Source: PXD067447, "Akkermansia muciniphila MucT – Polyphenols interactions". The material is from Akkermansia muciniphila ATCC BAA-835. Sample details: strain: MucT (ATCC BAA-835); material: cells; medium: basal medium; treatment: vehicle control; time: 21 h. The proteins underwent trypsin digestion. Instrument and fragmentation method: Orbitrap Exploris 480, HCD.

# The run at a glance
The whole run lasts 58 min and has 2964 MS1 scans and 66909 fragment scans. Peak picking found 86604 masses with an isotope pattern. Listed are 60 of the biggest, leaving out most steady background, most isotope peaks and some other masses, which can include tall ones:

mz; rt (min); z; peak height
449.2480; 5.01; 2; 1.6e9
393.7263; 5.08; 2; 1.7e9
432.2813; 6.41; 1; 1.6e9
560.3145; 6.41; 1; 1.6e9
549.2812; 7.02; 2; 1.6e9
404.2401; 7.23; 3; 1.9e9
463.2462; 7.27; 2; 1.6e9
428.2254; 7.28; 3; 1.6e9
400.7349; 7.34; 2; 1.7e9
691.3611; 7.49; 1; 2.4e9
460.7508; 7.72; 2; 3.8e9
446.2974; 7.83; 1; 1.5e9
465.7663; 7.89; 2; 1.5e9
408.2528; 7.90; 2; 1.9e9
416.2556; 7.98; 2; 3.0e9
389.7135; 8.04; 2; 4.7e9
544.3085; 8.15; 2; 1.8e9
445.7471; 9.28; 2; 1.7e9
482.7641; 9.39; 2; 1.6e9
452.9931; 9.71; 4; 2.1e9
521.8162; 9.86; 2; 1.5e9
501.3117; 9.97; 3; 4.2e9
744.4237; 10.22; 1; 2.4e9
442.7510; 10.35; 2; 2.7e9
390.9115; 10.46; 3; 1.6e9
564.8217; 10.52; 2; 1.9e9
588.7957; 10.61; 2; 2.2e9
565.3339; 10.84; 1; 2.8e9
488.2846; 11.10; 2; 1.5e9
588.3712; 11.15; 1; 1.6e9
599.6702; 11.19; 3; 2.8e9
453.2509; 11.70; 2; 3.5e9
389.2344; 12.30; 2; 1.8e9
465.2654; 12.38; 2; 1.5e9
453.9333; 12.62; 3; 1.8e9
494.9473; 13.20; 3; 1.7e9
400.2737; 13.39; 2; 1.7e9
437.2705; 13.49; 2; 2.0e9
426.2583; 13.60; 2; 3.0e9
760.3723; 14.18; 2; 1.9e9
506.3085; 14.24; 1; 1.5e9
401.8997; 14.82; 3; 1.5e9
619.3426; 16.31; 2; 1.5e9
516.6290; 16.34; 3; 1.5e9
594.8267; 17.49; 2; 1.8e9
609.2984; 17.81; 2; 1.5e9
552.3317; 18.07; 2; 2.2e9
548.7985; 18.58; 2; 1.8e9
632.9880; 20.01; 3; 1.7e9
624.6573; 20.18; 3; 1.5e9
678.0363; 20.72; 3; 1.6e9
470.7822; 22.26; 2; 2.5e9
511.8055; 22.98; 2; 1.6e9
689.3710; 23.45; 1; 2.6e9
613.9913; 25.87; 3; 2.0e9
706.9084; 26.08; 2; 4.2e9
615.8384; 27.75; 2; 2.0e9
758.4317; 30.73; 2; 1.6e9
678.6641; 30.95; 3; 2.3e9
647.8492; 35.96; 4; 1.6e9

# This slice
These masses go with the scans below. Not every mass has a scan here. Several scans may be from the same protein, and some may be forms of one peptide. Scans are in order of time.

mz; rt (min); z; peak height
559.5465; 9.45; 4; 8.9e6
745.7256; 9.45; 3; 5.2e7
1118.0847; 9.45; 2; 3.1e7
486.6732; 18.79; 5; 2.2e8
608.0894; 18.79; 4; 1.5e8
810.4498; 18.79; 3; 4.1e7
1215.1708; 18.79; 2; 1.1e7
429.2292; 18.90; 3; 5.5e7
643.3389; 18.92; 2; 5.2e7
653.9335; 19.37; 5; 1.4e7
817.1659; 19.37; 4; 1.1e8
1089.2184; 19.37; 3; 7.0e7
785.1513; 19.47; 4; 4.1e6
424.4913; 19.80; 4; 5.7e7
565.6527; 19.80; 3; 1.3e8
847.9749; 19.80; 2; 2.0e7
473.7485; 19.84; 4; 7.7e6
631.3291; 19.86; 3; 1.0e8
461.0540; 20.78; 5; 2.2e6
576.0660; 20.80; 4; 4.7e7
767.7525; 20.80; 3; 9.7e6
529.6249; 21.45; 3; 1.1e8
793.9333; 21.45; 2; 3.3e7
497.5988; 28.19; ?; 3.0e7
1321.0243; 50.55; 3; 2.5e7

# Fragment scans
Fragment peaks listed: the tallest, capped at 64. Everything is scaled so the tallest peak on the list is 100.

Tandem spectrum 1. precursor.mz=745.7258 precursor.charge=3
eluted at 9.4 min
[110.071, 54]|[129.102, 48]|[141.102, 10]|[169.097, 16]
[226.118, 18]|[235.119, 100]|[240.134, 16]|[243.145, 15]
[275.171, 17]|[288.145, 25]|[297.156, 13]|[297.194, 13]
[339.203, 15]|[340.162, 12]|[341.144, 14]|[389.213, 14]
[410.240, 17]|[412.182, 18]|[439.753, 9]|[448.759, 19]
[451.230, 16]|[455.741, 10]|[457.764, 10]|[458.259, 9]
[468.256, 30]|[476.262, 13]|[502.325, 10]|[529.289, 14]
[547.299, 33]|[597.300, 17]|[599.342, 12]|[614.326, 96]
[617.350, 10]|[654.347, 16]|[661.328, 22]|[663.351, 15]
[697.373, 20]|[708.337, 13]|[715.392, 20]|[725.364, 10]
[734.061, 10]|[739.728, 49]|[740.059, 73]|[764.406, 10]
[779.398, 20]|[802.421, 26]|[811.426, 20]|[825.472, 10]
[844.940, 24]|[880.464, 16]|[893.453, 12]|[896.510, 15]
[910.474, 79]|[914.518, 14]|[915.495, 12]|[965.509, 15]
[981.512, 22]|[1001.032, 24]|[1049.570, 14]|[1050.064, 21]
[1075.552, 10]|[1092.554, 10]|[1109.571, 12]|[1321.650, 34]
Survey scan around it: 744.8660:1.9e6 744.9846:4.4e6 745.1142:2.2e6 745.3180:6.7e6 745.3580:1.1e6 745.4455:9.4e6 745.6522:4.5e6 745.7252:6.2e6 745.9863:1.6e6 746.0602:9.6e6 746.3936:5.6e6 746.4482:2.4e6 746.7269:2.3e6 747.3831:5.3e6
Potential peptides: {"HPAAVAPAKAPDQAPAQPQNKQ": "firm"}
From: Tetratricopeptide repeat protein (Amuc_0543, B2UP11)
Fragment annotation: {"immonium H": 110.071, "PA-CO internal": 141.102, "PA internal": 169.097, "QP internal": 226.118, "b2+": 235.119, "PAA internal": 240.134, "NK internal": 243.145, "y2+": 275.171, "b3-H2O+": 288.145, "QAP internal": 297.156, "PAK internal": 297.194, "PAAV internal": 339.203, "PQN internal": 340.162, "PDQ internal": 341.144, "y3+": 389.213, "PAAVA internal": 410.240, "APDQ internal": 412.182, "b10-H2O++": 448.759, "y8++": 455.741, "b10++": 457.764, "PQNK internal": 468.256, "b5+": 476.262, "b6-H2O+": 529.289, "b6+": 547.299, "y5-NH3+": 597.300, "y5+": 614.326, "b14-H2O++": 654.347, "y12++": 661.328, "b14++": 663.351, "b8-H2O+": 697.373, "b8+": 715.392, "y6-NH3+": 725.364, "parent-H2O+++": 739.728, "parent-H2O+++ isotope": 740.059, "b17-H2O++": 802.421, "b17++": 811.426, "b9-H2O+": 825.472, "y16++": 844.940, "y17++": 880.464, "y8-NH3+": 893.453, "b10-H2O+": 896.510, "y8+": 910.474, "b10+": 914.518, "y19++": 965.509, "y9+": 981.512, "y20++": 1001.032, "y10+": 1109.571, "y12+": 1321.650}

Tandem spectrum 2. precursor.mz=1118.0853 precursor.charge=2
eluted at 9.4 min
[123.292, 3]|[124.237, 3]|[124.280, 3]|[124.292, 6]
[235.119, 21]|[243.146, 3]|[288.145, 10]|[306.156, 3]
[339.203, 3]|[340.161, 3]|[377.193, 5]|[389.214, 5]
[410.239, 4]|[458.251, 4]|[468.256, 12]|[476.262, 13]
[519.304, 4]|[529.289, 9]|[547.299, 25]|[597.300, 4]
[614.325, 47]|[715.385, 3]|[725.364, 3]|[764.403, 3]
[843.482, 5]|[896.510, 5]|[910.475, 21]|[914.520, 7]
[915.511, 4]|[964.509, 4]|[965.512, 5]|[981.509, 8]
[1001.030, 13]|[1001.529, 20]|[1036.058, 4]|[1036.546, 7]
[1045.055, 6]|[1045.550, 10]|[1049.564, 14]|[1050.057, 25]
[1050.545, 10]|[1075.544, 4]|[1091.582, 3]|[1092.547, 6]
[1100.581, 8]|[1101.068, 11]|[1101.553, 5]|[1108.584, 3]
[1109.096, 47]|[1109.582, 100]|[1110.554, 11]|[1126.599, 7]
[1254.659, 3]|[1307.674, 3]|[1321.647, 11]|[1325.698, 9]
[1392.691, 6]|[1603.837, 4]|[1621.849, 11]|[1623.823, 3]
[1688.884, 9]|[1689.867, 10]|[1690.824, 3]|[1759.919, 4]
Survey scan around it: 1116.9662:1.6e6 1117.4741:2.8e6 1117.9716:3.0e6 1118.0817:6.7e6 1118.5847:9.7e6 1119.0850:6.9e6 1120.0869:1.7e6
The same neutral mass as scan 1, in a different charge state and at about the same time. Recurring here: scan 1's y3+, y5+, y8+, y9+, y10+, y12+, y19++ and y20++.
Potential peptides: {"HPAAVAPAKAPDQAPAQPQNKQ": "firm"}
From: Tetratricopeptide repeat protein (Amuc_0543, B2UP11)
Fragment annotation: {"b2+": 235.119, "NK internal": 243.146, "b3-H2O+": 288.145, "b3+": 306.156, "PAAV internal": 339.203, "PQN internal": 340.161, "b4+": 377.193, "y3+": 389.214, "PAAVA internal": 410.239, "b5-H2O+": 458.251, "PQNK internal": 468.256, "b5+": 476.262, "a6+": 519.304, "b6-H2O+": 529.289, "b6+": 547.299, "y5-NH3+": 597.300, "y5+": 614.325, "b8+": 715.385, "y6-NH3+": 725.364, "b9+": 843.482, "b10-H2O+": 896.510, "y8+": 910.475, "b10+": 914.520, "y19++": 965.512, "y9+": 981.509, "y20++": 1001.030, "y20++ isotope": 1001.529, "b21-NH3++": 1036.546, "b21++": 1045.055, "b21++ isotope": 1045.550, "y21++": 1049.564, "y21++ isotope": 1050.057, "y10-NH3+": 1092.547, "b12-H2O+": 1108.584, "y10+": 1109.582, "b12+": 1126.599, "b13+": 1254.659, "b14-H2O+": 1307.674, "y12+": 1321.647, "b14+": 1325.698, "y13+": 1392.691, "b17-H2O+": 1603.837, "b17+": 1621.849, "y16+": 1688.884, "y17+": 1759.919}

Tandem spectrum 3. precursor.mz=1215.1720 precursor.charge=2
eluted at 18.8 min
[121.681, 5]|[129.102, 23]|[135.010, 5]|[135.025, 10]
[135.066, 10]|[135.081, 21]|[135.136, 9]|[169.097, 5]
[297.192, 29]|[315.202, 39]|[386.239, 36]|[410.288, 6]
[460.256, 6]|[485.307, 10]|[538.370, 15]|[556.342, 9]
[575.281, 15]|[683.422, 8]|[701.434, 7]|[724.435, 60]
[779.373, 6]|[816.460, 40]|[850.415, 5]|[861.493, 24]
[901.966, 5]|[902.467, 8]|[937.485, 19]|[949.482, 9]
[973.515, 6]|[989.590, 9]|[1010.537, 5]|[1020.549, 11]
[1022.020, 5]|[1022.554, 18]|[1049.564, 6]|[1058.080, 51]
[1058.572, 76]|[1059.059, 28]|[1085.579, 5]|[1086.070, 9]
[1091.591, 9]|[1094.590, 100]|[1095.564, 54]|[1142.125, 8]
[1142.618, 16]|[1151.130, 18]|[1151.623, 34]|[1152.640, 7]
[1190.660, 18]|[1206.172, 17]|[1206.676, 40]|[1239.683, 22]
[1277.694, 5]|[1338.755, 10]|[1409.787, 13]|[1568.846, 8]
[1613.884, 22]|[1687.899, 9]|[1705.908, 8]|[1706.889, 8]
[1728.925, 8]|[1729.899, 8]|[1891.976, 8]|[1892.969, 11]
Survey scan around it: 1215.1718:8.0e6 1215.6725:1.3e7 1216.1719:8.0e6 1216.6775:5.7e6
Potential peptides: {"KLPAKYDGFAVSYKHPAAVAPAK": "firm"}
From: Tetratricopeptide repeat protein (Amuc_0543, B2UP11)
Fragment annotation: {"y1-H2O+": 129.102, "PA internal": 169.097, "y3-H2O+": 297.192, "y3+": 315.202, "y4+": 386.239, "PAKY internal": 460.256, "y5+": 485.307, "b5+": 538.370, "y6+": 556.342, "PAKYD internal": 575.281, "b6-H2O+": 683.422, "b6+": 701.434, "y8+": 724.435, "b7+": 816.460, "y9+": 861.493, "y10+": 989.590, "y19++": 1010.537, "b9+": 1020.549, "b19++": 1022.554, "b20-NH3++": 1049.564, "b20++": 1058.080, "y21-H2O++": 1085.579, "y21-NH3++": 1086.070, "b10+": 1091.591, "y21++": 1094.590, "b22++": 1142.125, "y22-NH3++": 1142.618, "y22++": 1151.130, "y22++ isotope": 1151.623, "y11+": 1152.640, "b11+": 1190.660, "parent-H2O++": 1206.172, "parent-H2O++ isotope": 1206.676, "y12+": 1239.683, "b12+": 1277.694, "y13+": 1338.755, "y14+": 1409.787, "b14+": 1568.846, "y16+": 1613.884, "b15-H2O+": 1687.899, "b15+": 1705.908, "y17+": 1728.925, "y18+": 1891.976, "y18+ isotope": 1892.969}

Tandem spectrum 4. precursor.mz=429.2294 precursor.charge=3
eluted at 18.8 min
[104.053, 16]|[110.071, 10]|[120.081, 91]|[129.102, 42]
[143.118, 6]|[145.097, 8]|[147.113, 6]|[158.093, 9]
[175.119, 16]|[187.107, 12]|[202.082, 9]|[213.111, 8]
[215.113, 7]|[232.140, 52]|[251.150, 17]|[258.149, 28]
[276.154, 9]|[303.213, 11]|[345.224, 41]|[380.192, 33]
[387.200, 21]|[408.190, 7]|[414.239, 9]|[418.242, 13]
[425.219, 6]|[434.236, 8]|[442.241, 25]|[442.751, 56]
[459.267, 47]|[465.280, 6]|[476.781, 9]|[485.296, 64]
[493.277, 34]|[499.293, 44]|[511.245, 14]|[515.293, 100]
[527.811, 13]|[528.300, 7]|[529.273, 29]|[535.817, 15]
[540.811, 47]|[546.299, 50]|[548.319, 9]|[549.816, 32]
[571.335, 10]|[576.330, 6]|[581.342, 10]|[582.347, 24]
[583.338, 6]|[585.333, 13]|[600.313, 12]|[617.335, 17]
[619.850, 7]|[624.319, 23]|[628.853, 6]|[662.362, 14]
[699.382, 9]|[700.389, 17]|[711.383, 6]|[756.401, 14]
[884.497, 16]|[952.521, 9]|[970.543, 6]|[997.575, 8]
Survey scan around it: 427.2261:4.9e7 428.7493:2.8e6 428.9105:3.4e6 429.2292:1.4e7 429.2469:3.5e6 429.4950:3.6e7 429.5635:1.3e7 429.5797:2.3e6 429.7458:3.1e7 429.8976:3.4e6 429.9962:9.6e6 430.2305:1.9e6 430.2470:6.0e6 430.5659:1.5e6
Potential peptides: {"LHELMFPDRK": "firm"}
From: Tetratricopeptide repeat protein (Amuc_0543, B2UP11)
Fragment annotation: {"immonium M": 104.053, "immonium H": 110.071, "immonium F": 120.081, "y1-H2O+": 129.102, "y1+": 147.113, "b2+": 251.150, "y4++": 258.149, "y2+": 303.213, "b3+": 380.192, "y3+": 418.242, "a4+": 465.280, "b4+": 493.277, "y4+": 515.293, "b5+": 624.319, "y5+": 662.362}
Looks chimeric with: KGLGSRVEGITASNLGR/4 at m/z 429.49, with y1+ 175.119, y2+ 232.140, y3+ 345.224, y4+ 459.267, y5+ 546.299, y6+ 617.335, b9+ 884.497, b10+ 997.575

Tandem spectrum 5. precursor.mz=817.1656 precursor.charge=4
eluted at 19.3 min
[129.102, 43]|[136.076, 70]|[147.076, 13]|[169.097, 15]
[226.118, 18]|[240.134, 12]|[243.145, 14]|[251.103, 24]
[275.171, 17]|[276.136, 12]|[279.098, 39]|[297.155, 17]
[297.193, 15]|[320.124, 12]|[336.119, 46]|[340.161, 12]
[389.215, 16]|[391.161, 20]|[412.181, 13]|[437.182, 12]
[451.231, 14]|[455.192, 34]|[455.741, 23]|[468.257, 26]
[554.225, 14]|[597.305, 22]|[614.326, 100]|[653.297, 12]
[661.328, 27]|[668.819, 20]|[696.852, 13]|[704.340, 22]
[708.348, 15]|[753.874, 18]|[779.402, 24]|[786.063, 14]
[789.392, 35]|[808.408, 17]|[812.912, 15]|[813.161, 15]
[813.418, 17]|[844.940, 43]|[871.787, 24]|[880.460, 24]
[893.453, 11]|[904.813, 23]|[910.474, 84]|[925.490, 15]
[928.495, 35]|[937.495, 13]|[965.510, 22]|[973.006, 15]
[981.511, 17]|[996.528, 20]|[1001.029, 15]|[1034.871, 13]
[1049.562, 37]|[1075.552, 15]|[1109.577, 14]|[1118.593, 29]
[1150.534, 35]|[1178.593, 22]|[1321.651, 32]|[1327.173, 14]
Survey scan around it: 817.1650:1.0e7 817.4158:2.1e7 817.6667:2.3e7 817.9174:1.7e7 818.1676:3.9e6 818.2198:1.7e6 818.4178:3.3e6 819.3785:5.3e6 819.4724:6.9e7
Relative to scan 2, the neutral mass is about 1030.48 Da heavier. The peaks in common include that scan's y5+, y8+, y9+, y10+, y12+, y19++, y20++ and y21++.
Potential peptides: {"YDGFAVSYKHPAAVAPAKAPDQAPAQPQNKQ": "firm"}
From: Tetratricopeptide repeat protein (Amuc_0543, B2UP11)
Fragment annotation: {"immonium Y": 136.076, "y1+": 147.076, "PA internal": 169.097, "QP internal": 226.118, "PAA internal": 240.134, "NK internal": 243.145, "a2+": 251.103, "y2+": 275.171, "GFA internal": 276.136, "b2+": 279.098, "QAP internal": 297.155, "PAK internal": 297.193, "DGF internal": 320.124, "b3+": 336.119, "PQN internal": 340.161, "y3+": 389.215, "DGFA internal": 391.161, "APDQ internal": 412.181, "y8++": 455.741, "PQNK internal": 468.257, "b5+": 554.225, "y5-NH3+": 597.305, "y5+": 614.326, "b6+": 653.297, "y12++": 661.328, "b12++": 668.819, "y13++": 696.852, "b13++": 704.340, "b14++": 753.874, "b23+++": 786.063, "b15++": 789.392, "parent-NH3++++": 812.912, "parent-NH3++++ isotope": 813.161, "y7+": 813.418, "y16++": 844.940, "y25+++": 871.787, "y17++": 880.460, "y8-NH3+": 893.453, "y26+++": 904.813, "y8+": 910.474, "y27+++": 928.495, "y19++": 965.510, "b19++": 973.006, "y9+": 981.511, "y29+++": 996.528, "y20++": 1001.029, "y30+++": 1034.871, "y21++": 1049.562, "y10+": 1109.577, "b10-H2O+": 1150.534, "b23++": 1178.593, "y12+": 1321.651}

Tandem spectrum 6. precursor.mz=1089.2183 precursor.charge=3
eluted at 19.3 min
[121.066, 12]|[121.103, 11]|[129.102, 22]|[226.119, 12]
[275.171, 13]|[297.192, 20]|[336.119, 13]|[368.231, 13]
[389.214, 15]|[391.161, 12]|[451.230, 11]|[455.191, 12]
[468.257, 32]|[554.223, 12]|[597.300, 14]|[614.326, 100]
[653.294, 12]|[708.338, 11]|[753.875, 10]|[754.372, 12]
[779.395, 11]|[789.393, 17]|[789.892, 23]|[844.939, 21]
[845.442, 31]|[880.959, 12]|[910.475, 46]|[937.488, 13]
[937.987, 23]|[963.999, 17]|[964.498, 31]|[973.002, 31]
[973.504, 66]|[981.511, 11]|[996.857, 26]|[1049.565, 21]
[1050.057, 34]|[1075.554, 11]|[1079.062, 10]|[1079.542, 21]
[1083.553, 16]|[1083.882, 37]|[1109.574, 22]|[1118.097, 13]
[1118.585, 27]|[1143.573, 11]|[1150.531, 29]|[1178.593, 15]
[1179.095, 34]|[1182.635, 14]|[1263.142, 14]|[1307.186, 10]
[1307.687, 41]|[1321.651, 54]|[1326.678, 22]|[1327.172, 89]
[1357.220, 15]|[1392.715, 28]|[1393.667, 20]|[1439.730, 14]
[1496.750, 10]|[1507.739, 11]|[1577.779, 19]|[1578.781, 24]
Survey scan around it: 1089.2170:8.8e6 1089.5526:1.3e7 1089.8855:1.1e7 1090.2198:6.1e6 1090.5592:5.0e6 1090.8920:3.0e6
The same neutral mass as scan 5, in a different charge state and at about the same time. Shared peaks include scan 5's y3+, y5+, y8+, y9+, y10+, y12+, y16++ and y21++.
Potential peptides: {"YDGFAVSYKHPAAVAPAKAPDQAPAQPQNKQ": "firm"}
From: Tetratricopeptide repeat protein (Amuc_0543, B2UP11)
Fragment annotation: {"QP internal": 226.119, "y2+": 275.171, "PAK internal": 297.192, "b3+": 336.119, "APAK internal": 368.231, "y3+": 389.214, "DGFA internal": 391.161, "PQNK internal": 468.257, "b5+": 554.223, "y5-NH3+": 597.300, "y5+": 614.326, "b6+": 653.294, "b14++": 753.875, "b14++ isotope": 754.372, "b15++": 789.393, "b15++ isotope": 789.892, "y16++": 844.939, "y16++ isotope": 845.442, "y8+": 910.475, "b18++": 937.488, "b18++ isotope": 937.987, "b19-H2O++": 963.999, "b19-H2O++ isotope": 964.498, "b19++": 973.002, "b19++ isotope": 973.504, "y9+": 981.511, "y21++": 1049.565, "y21++ isotope": 1050.057, "parent-NH3+++": 1083.553, "parent-NH3+++ isotope": 1083.882, "y10+": 1109.574, "y22++": 1118.097, "b10-H2O+": 1150.531, "b23++": 1178.593, "b23++ isotope": 1179.095, "y25++": 1307.186, "y12+": 1321.651, "b26++": 1326.678, "b15+": 1577.779, "b15+ isotope": 1578.781}

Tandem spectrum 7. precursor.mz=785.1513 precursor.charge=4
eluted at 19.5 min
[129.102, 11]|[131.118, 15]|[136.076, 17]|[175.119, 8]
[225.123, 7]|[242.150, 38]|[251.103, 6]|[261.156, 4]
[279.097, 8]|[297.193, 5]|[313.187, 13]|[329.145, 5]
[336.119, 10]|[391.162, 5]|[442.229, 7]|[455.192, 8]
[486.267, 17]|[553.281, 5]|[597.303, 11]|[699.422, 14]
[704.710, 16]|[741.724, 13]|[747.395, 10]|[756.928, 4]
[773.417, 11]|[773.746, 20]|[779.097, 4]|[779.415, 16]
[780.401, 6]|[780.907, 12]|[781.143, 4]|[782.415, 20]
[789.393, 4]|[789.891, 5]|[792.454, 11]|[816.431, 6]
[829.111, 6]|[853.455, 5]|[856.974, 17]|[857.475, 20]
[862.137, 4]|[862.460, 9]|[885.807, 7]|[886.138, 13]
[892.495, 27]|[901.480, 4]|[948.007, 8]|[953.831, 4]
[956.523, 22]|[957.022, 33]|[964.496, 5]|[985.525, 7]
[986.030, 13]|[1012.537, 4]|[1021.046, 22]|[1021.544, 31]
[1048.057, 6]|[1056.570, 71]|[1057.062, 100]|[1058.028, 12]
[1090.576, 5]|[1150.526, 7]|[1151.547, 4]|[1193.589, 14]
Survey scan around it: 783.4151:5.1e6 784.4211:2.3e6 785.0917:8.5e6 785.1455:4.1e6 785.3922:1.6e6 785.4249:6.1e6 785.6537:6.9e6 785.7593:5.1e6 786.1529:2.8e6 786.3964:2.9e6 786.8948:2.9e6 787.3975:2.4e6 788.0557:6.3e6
Compared with scan 6, this peptide measures about 128.06 Da lighter. The peaks in common include scan 6's b3+ and b15++. Shifted by that mass: that scan's y3+ to 261.156 (y2+ here), y5+ to 486.267 (y4+ here), y8+ to 782.415 (y7+ here), y9+ to 853.455 (y8+ here), y12+ to 1193.589 (y11+ here).
Potential peptides: {"YDGFAVSYKHPAAVAPAKAPDQAPAQPQNK": "firm"}
From: Tetratricopeptide repeat protein (Amuc_0543, B2UP11)
Fragment annotation: {"y1-H2O+": 129.102, "immonium Y": 136.076, "AAV internal": 242.150, "a2+": 251.103, "y2+": 261.156, "b2+": 279.097, "PAK internal": 297.193, "AAVA internal": 313.187, "b3+": 336.119, "DGFA internal": 391.162, "y4+": 486.267, "y11++": 597.303, "y15++": 780.907, "y7+": 782.415, "b15++": 789.393, "b15++ isotope": 789.891, "y16++": 816.431, "y24+++": 829.111, "y8+": 853.455, "y25+++": 862.137, "y26+++": 885.807, "y26+++ isotope": 886.138, "y18++": 901.480, "y28+++": 953.831, "y9-NH3+": 964.496, "y20++": 985.525, "y20++ isotope": 986.030, "b20-H2O++": 1012.537, "b20++": 1021.544, "b10-H2O+": 1150.526, "y11+": 1193.589}

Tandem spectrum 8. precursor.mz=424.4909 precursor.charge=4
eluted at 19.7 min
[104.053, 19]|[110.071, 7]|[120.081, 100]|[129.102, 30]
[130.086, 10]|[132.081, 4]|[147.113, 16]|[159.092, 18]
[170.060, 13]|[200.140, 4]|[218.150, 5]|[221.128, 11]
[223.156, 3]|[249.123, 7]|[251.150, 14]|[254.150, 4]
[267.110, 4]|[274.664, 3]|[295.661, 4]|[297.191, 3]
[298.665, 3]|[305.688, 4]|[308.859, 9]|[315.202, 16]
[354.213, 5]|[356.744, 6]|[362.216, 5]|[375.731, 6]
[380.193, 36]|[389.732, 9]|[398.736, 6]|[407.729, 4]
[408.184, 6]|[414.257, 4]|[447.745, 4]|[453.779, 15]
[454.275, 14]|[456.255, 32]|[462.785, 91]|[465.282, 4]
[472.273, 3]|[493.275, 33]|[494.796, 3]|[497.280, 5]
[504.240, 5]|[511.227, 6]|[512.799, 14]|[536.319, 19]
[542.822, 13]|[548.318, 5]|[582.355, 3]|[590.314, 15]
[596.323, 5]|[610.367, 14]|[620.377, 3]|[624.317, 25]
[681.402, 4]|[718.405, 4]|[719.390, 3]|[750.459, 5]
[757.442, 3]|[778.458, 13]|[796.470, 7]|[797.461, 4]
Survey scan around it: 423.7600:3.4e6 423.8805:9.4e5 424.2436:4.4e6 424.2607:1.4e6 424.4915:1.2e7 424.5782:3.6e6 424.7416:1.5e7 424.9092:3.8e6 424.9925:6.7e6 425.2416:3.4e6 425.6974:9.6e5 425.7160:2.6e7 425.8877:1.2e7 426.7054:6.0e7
Against scan 4, this peptide measures about 409.27 Da heavier. The peaks in common include that scan's b2+, b3+, b4+, b5+ and y1+. Moved by the same mass, divided by the ion's charge: scan 4's y4++ to 462.785 (y8++ here).
Potential peptides: {"LHELMFPDRKLPAK": "firm"}
From: Tetratricopeptide repeat protein (Amuc_0543, B2UP11)
Fragment annotation: {"immonium M": 104.053, "immonium H": 110.071, "immonium F": 120.081, "y1-H2O+": 129.102, "y1-NH3+": 130.086, "y1+": 147.113, "y2-H2O+": 200.140, "y2+": 218.150, "a2+": 223.156, "b2+": 251.150, "HE internal": 267.110, "y3-H2O+": 297.191, "y8+++": 308.859, "y3+": 315.202, "y6++": 356.744, "b3+": 380.193, "y7++": 414.257, "y8-H2O++": 453.779, "y8-NH3++": 454.275, "y8++": 462.785, "a4+": 465.282, "b4+": 493.275, "PDRK internal": 497.280, "y9++": 536.319, "a5+": 596.323, "PDRKL internal": 610.367, "b5+": 624.317}

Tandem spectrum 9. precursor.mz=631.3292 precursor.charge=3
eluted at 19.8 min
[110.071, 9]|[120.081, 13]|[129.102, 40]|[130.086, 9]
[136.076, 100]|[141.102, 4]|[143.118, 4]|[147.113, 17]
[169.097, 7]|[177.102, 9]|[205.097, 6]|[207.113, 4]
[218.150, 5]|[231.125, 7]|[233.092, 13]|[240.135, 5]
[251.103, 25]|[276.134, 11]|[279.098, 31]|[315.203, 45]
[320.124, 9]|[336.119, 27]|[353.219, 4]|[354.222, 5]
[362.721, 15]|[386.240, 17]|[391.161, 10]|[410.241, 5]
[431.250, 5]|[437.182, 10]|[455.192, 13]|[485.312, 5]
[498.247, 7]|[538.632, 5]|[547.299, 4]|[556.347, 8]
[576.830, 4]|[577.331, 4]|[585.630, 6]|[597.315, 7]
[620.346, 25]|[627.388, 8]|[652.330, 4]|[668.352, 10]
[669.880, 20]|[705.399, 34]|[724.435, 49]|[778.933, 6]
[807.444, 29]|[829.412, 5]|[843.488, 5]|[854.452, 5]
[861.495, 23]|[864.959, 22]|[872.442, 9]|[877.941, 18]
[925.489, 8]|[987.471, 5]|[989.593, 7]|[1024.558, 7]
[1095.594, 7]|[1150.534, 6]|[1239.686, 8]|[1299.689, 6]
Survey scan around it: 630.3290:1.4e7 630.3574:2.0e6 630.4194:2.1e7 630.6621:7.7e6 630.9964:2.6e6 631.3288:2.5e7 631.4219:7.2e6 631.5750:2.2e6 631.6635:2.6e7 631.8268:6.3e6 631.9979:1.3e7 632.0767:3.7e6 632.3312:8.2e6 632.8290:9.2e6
Against scan 3, the neutral mass is about 537.36 Da lighter. The peaks in common include scan 3's y3+, y4+, y5+, y6+, y8+, y9+, y10+ and y12+. Shifted by that mass: that scan's b7+ to 279.098 (b2+ here).
Potential peptides: {"YDGFAVSYKHPAAVAPAK": "firm"}
From: Tetratricopeptide repeat protein (Amuc_0543, B2UP11)
Fragment annotation: {"immonium H": 110.071, "immonium F": 120.081, "y1-H2O+": 129.102, "y1-NH3+": 130.086, "immonium Y": 136.076, "PA-CO internal": 141.102, "y1+": 147.113, "PA internal": 169.097, "GF-CO internal": 177.102, "GF internal": 205.097, "y2+": 218.150, "PAA internal": 240.135, "a2+": 251.103, "GFA internal": 276.134, "b2+": 279.098, "y3+": 315.203, "DGF internal": 320.124, "b3+": 336.119, "y8++": 362.721, "y4+": 386.240, "DGFA internal": 391.161, "PAAVA internal": 410.241, "y9++": 431.250, "y5+": 485.312, "y16+++": 538.632, "y6+": 556.347, "y11++": 576.830, "y11++ isotope": 577.331, "y12++": 620.346, "y7+": 627.388, "y13++": 669.880, "y14++": 705.399, "y8+": 724.435, "y15++": 778.933, "y16++": 807.444, "b16-NH3++": 829.412, "y9+": 861.495, "y17++": 864.959, "y10+": 989.593, "b10-H2O+": 1150.534, "y12+": 1239.686}

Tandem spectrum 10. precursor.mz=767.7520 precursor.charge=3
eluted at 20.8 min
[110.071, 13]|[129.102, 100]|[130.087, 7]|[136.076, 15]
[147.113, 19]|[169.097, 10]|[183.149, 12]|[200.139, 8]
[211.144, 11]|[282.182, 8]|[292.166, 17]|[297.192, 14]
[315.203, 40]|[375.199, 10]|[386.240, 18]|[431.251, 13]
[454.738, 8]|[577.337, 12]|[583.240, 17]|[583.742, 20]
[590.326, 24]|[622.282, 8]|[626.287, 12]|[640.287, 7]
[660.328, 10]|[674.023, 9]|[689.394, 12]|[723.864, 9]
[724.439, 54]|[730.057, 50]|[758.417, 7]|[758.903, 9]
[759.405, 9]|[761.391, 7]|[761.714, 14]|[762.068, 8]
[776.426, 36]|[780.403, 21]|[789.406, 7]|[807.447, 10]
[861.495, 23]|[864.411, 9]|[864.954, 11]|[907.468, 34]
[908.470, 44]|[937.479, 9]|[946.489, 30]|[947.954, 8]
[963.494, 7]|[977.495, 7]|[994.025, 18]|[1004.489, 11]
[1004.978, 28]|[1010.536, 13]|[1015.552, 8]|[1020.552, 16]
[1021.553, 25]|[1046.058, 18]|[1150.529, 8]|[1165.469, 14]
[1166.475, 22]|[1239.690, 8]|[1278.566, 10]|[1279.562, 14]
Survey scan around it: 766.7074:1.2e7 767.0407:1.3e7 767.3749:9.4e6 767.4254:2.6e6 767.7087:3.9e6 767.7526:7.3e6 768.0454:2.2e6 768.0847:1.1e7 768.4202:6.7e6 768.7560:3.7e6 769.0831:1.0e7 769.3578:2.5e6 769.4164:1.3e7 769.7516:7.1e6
Compared with scan 3, the neutral mass is about 128.10 Da lighter. Recurring here: that scan's y3+, y4+, y8+, y9+, y12+ and y19++. Shifted by that mass, divided by the ion's charge: that scan's b10+ to 963.494 (b9+ here), b20++ to 994.025 (b19++ here).
Potential peptides: {"LPAKYDGFAVSYKHPAAVAPAK": "firm"}
From: Tetratricopeptide repeat protein (Amuc_0543, B2UP11)
Fragment annotation: {"immonium H": 110.071, "y1-H2O+": 129.102, "y1-NH3+": 130.087, "immonium Y": 136.076, "y1+": 147.113, "a2+": 183.149, "y2-H2O+": 200.139, "b2+": 211.144, "b3+": 282.182, "y3-H2O+": 297.192, "y3+": 315.203, "y4+": 386.240, "y9++": 431.251, "y19+++": 674.023, "y8+": 724.439, "y21+++": 730.057, "b14-H2O++": 780.403, "b14++": 789.406, "y16++": 807.447, "y9+": 861.495, "y17++": 864.954, "y18-H2O++": 937.479, "y18++": 946.489, "b9+": 963.494, "b19++": 994.025, "y19++": 1010.536, "y20++": 1046.058, "y12+": 1239.690}
Looks chimeric with: YKNTDQGENDIIMSVSKNGGK/3 at m/z 766.71, with b2+ 292.166, y4+ 375.199, y6+ 590.326, b5+ 622.282, y7+ 689.394, y8+ 776.426, y9+ 907.468, y10+ 1020.552, b10+ 1165.469, b11+ 1278.566

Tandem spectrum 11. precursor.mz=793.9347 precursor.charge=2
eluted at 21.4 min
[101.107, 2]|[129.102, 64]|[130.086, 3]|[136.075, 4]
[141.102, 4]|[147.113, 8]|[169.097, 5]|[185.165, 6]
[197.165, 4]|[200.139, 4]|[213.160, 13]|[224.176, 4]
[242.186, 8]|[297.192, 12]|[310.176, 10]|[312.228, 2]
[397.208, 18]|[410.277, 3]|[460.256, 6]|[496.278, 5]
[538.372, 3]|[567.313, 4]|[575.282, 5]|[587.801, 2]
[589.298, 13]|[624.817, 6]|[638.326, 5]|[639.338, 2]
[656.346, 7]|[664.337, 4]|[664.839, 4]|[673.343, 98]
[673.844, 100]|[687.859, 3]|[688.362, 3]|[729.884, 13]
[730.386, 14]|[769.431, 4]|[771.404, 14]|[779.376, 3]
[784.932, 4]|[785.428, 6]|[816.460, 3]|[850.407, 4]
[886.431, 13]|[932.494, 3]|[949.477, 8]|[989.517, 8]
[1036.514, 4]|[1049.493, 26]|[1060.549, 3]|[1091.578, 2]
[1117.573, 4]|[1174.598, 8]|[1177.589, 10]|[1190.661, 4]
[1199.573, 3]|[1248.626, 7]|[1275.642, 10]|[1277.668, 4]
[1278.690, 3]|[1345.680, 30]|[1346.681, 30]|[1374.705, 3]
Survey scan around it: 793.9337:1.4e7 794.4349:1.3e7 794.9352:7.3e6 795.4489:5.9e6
Relative to scan 3, the neutral mass is about 842.47 Da lighter. Shared peaks include that scan's b5+, b7+, b10+ and b11+. Moved by the same mass: that scan's y10+ to 147.113 (y1+ here), y12+ to 397.208 (y3+ here), y13+ to 496.278 (y4+ here), y14+ to 567.313 (y5+ here), y16+ to 771.404 (y7+ here).
Potential peptides: {"KLPAKYDGFAVSYK": "firm"}
From: Tetratricopeptide repeat protein (Amuc_0543, B2UP11)
Fragment annotation: {"a1+": 101.107, "y1-H2O+": 129.102, "y1-NH3+": 130.086, "immonium Y": 136.075, "PA-CO internal": 141.102, "y1+": 147.113, "PA internal": 169.097, "AK internal": 200.139, "b2-H2O+": 224.176, "b2+": 242.186, "PAK internal": 297.192, "y2+": 310.176, "y3+": 397.208, "b4+": 410.277, "PAKY internal": 460.256, "y4+": 496.278, "b5+": 538.372, "y5+": 567.313, "PAKYD internal": 575.282, "y10++": 589.298, "y11++": 624.817, "y12-H2O++": 664.337, "y12-H2O++ isotope": 664.839, "y12++": 673.343, "y12++ isotope": 673.844, "y13++": 729.884, "y13++ isotope": 730.386, "y7+": 771.404, "parent-H2O++": 784.932, "parent-H2O++ isotope": 785.428, "b7+": 816.460, "y8+": 886.431, "y9+": 1049.493, "b10+": 1091.578, "y10+": 1177.589, "b11+": 1190.661, "y11+": 1248.626, "y12+": 1345.680, "y12+ isotope": 1346.681}
Looks chimeric with: VLVTGGAGYIGSHTVR/2 at m/z 793.94, with b2+ 213.160, b3+ 312.228, y6+ 656.346, y7+ 769.431, y8+ 932.494, y9+ 989.517, y10+ 1060.549, y11+ 1117.573, y12+ 1174.598, y13+ 1275.642, y14+ 1374.705

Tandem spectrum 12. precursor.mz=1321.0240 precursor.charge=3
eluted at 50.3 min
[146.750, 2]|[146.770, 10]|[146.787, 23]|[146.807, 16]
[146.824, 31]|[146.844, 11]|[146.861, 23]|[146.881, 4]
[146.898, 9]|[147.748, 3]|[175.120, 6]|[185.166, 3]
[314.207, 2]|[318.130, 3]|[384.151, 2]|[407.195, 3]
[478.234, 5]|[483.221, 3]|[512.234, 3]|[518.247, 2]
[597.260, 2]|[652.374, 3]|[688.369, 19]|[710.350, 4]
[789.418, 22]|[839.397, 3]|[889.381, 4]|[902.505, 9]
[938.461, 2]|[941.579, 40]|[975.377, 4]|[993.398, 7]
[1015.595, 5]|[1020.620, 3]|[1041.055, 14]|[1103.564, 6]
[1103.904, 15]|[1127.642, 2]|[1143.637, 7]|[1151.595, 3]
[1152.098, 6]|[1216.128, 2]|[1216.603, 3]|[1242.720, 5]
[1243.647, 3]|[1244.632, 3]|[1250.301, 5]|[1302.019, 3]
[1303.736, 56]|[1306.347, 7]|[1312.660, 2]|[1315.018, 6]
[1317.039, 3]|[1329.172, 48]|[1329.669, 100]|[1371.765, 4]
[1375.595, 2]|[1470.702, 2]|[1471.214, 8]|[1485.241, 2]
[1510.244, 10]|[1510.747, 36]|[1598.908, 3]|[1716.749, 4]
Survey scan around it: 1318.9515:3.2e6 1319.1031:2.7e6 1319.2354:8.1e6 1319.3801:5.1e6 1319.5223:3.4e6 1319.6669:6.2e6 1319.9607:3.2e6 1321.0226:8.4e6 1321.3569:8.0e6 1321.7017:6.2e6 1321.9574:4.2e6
Potential peptides: none found

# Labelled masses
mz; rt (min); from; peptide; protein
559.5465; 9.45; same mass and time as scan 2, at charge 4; HPAAVAPAKAPDQAPAQPQNKQ; Tetratricopeptide repeat protein (B2UP11)
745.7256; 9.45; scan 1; HPAAVAPAKAPDQAPAQPQNKQ; Tetratricopeptide repeat protein (B2UP11)
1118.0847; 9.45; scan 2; HPAAVAPAKAPDQAPAQPQNKQ; Tetratricopeptide repeat protein (B2UP11)
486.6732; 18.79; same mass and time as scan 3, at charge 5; KLPAKYDGFAVSYKHPAAVAPAK; Tetratricopeptide repeat protein (B2UP11)
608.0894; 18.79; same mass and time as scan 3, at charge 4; KLPAKYDGFAVSYKHPAAVAPAK; Tetratricopeptide repeat protein (B2UP11)
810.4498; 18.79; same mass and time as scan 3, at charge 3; KLPAKYDGFAVSYKHPAAVAPAK; Tetratricopeptide repeat protein (B2UP11)
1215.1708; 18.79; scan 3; KLPAKYDGFAVSYKHPAAVAPAK; Tetratricopeptide repeat protein (B2UP11)
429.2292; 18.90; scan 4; LHELMFPDRK; Tetratricopeptide repeat protein (B2UP11)
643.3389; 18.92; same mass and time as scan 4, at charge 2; LHELMFPDRK; Tetratricopeptide repeat protein (B2UP11)
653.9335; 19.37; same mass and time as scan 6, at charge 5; YDGFAVSYKHPAAVAPAKAPDQAPAQPQNKQ; Tetratricopeptide repeat protein (B2UP11)
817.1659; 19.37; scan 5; YDGFAVSYKHPAAVAPAKAPDQAPAQPQNKQ; Tetratricopeptide repeat protein (B2UP11)
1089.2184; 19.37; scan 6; YDGFAVSYKHPAAVAPAKAPDQAPAQPQNKQ; Tetratricopeptide repeat protein (B2UP11)
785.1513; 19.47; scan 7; YDGFAVSYKHPAAVAPAKAPDQAPAQPQNK; Tetratricopeptide repeat protein (B2UP11)
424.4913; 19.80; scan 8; LHELMFPDRKLPAK; Tetratricopeptide repeat protein (B2UP11)
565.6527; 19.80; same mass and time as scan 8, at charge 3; LHELMFPDRKLPAK; Tetratricopeptide repeat protein (B2UP11)
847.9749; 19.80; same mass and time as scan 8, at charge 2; LHELMFPDRKLPAK; Tetratricopeptide repeat protein (B2UP11)
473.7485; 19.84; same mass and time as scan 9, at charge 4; YDGFAVSYKHPAAVAPAK; Tetratricopeptide repeat protein (B2UP11)
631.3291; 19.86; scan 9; YDGFAVSYKHPAAVAPAK; Tetratricopeptide repeat protein (B2UP11)
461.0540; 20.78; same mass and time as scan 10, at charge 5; LPAKYDGFAVSYKHPAAVAPAK; Tetratricopeptide repeat protein (B2UP11)
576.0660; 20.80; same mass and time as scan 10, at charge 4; LPAKYDGFAVSYKHPAAVAPAK; Tetratricopeptide repeat protein (B2UP11)
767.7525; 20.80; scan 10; LPAKYDGFAVSYKHPAAVAPAK; Tetratricopeptide repeat protein (B2UP11)
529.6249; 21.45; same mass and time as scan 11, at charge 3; KLPAKYDGFAVSYK; Tetratricopeptide repeat protein (B2UP11)
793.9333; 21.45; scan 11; KLPAKYDGFAVSYK; Tetratricopeptide repeat protein (B2UP11)
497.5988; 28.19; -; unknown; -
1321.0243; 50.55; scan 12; unknown; -

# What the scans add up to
- Scans 1, 2, 3, 4, 5, 6, 7, 8, 9, 10 and 11: 9 peptides of Tetratricopeptide repeat protein (Amuc_0543, B2UP11). These scans cover residues 296-340 of its 340 residues.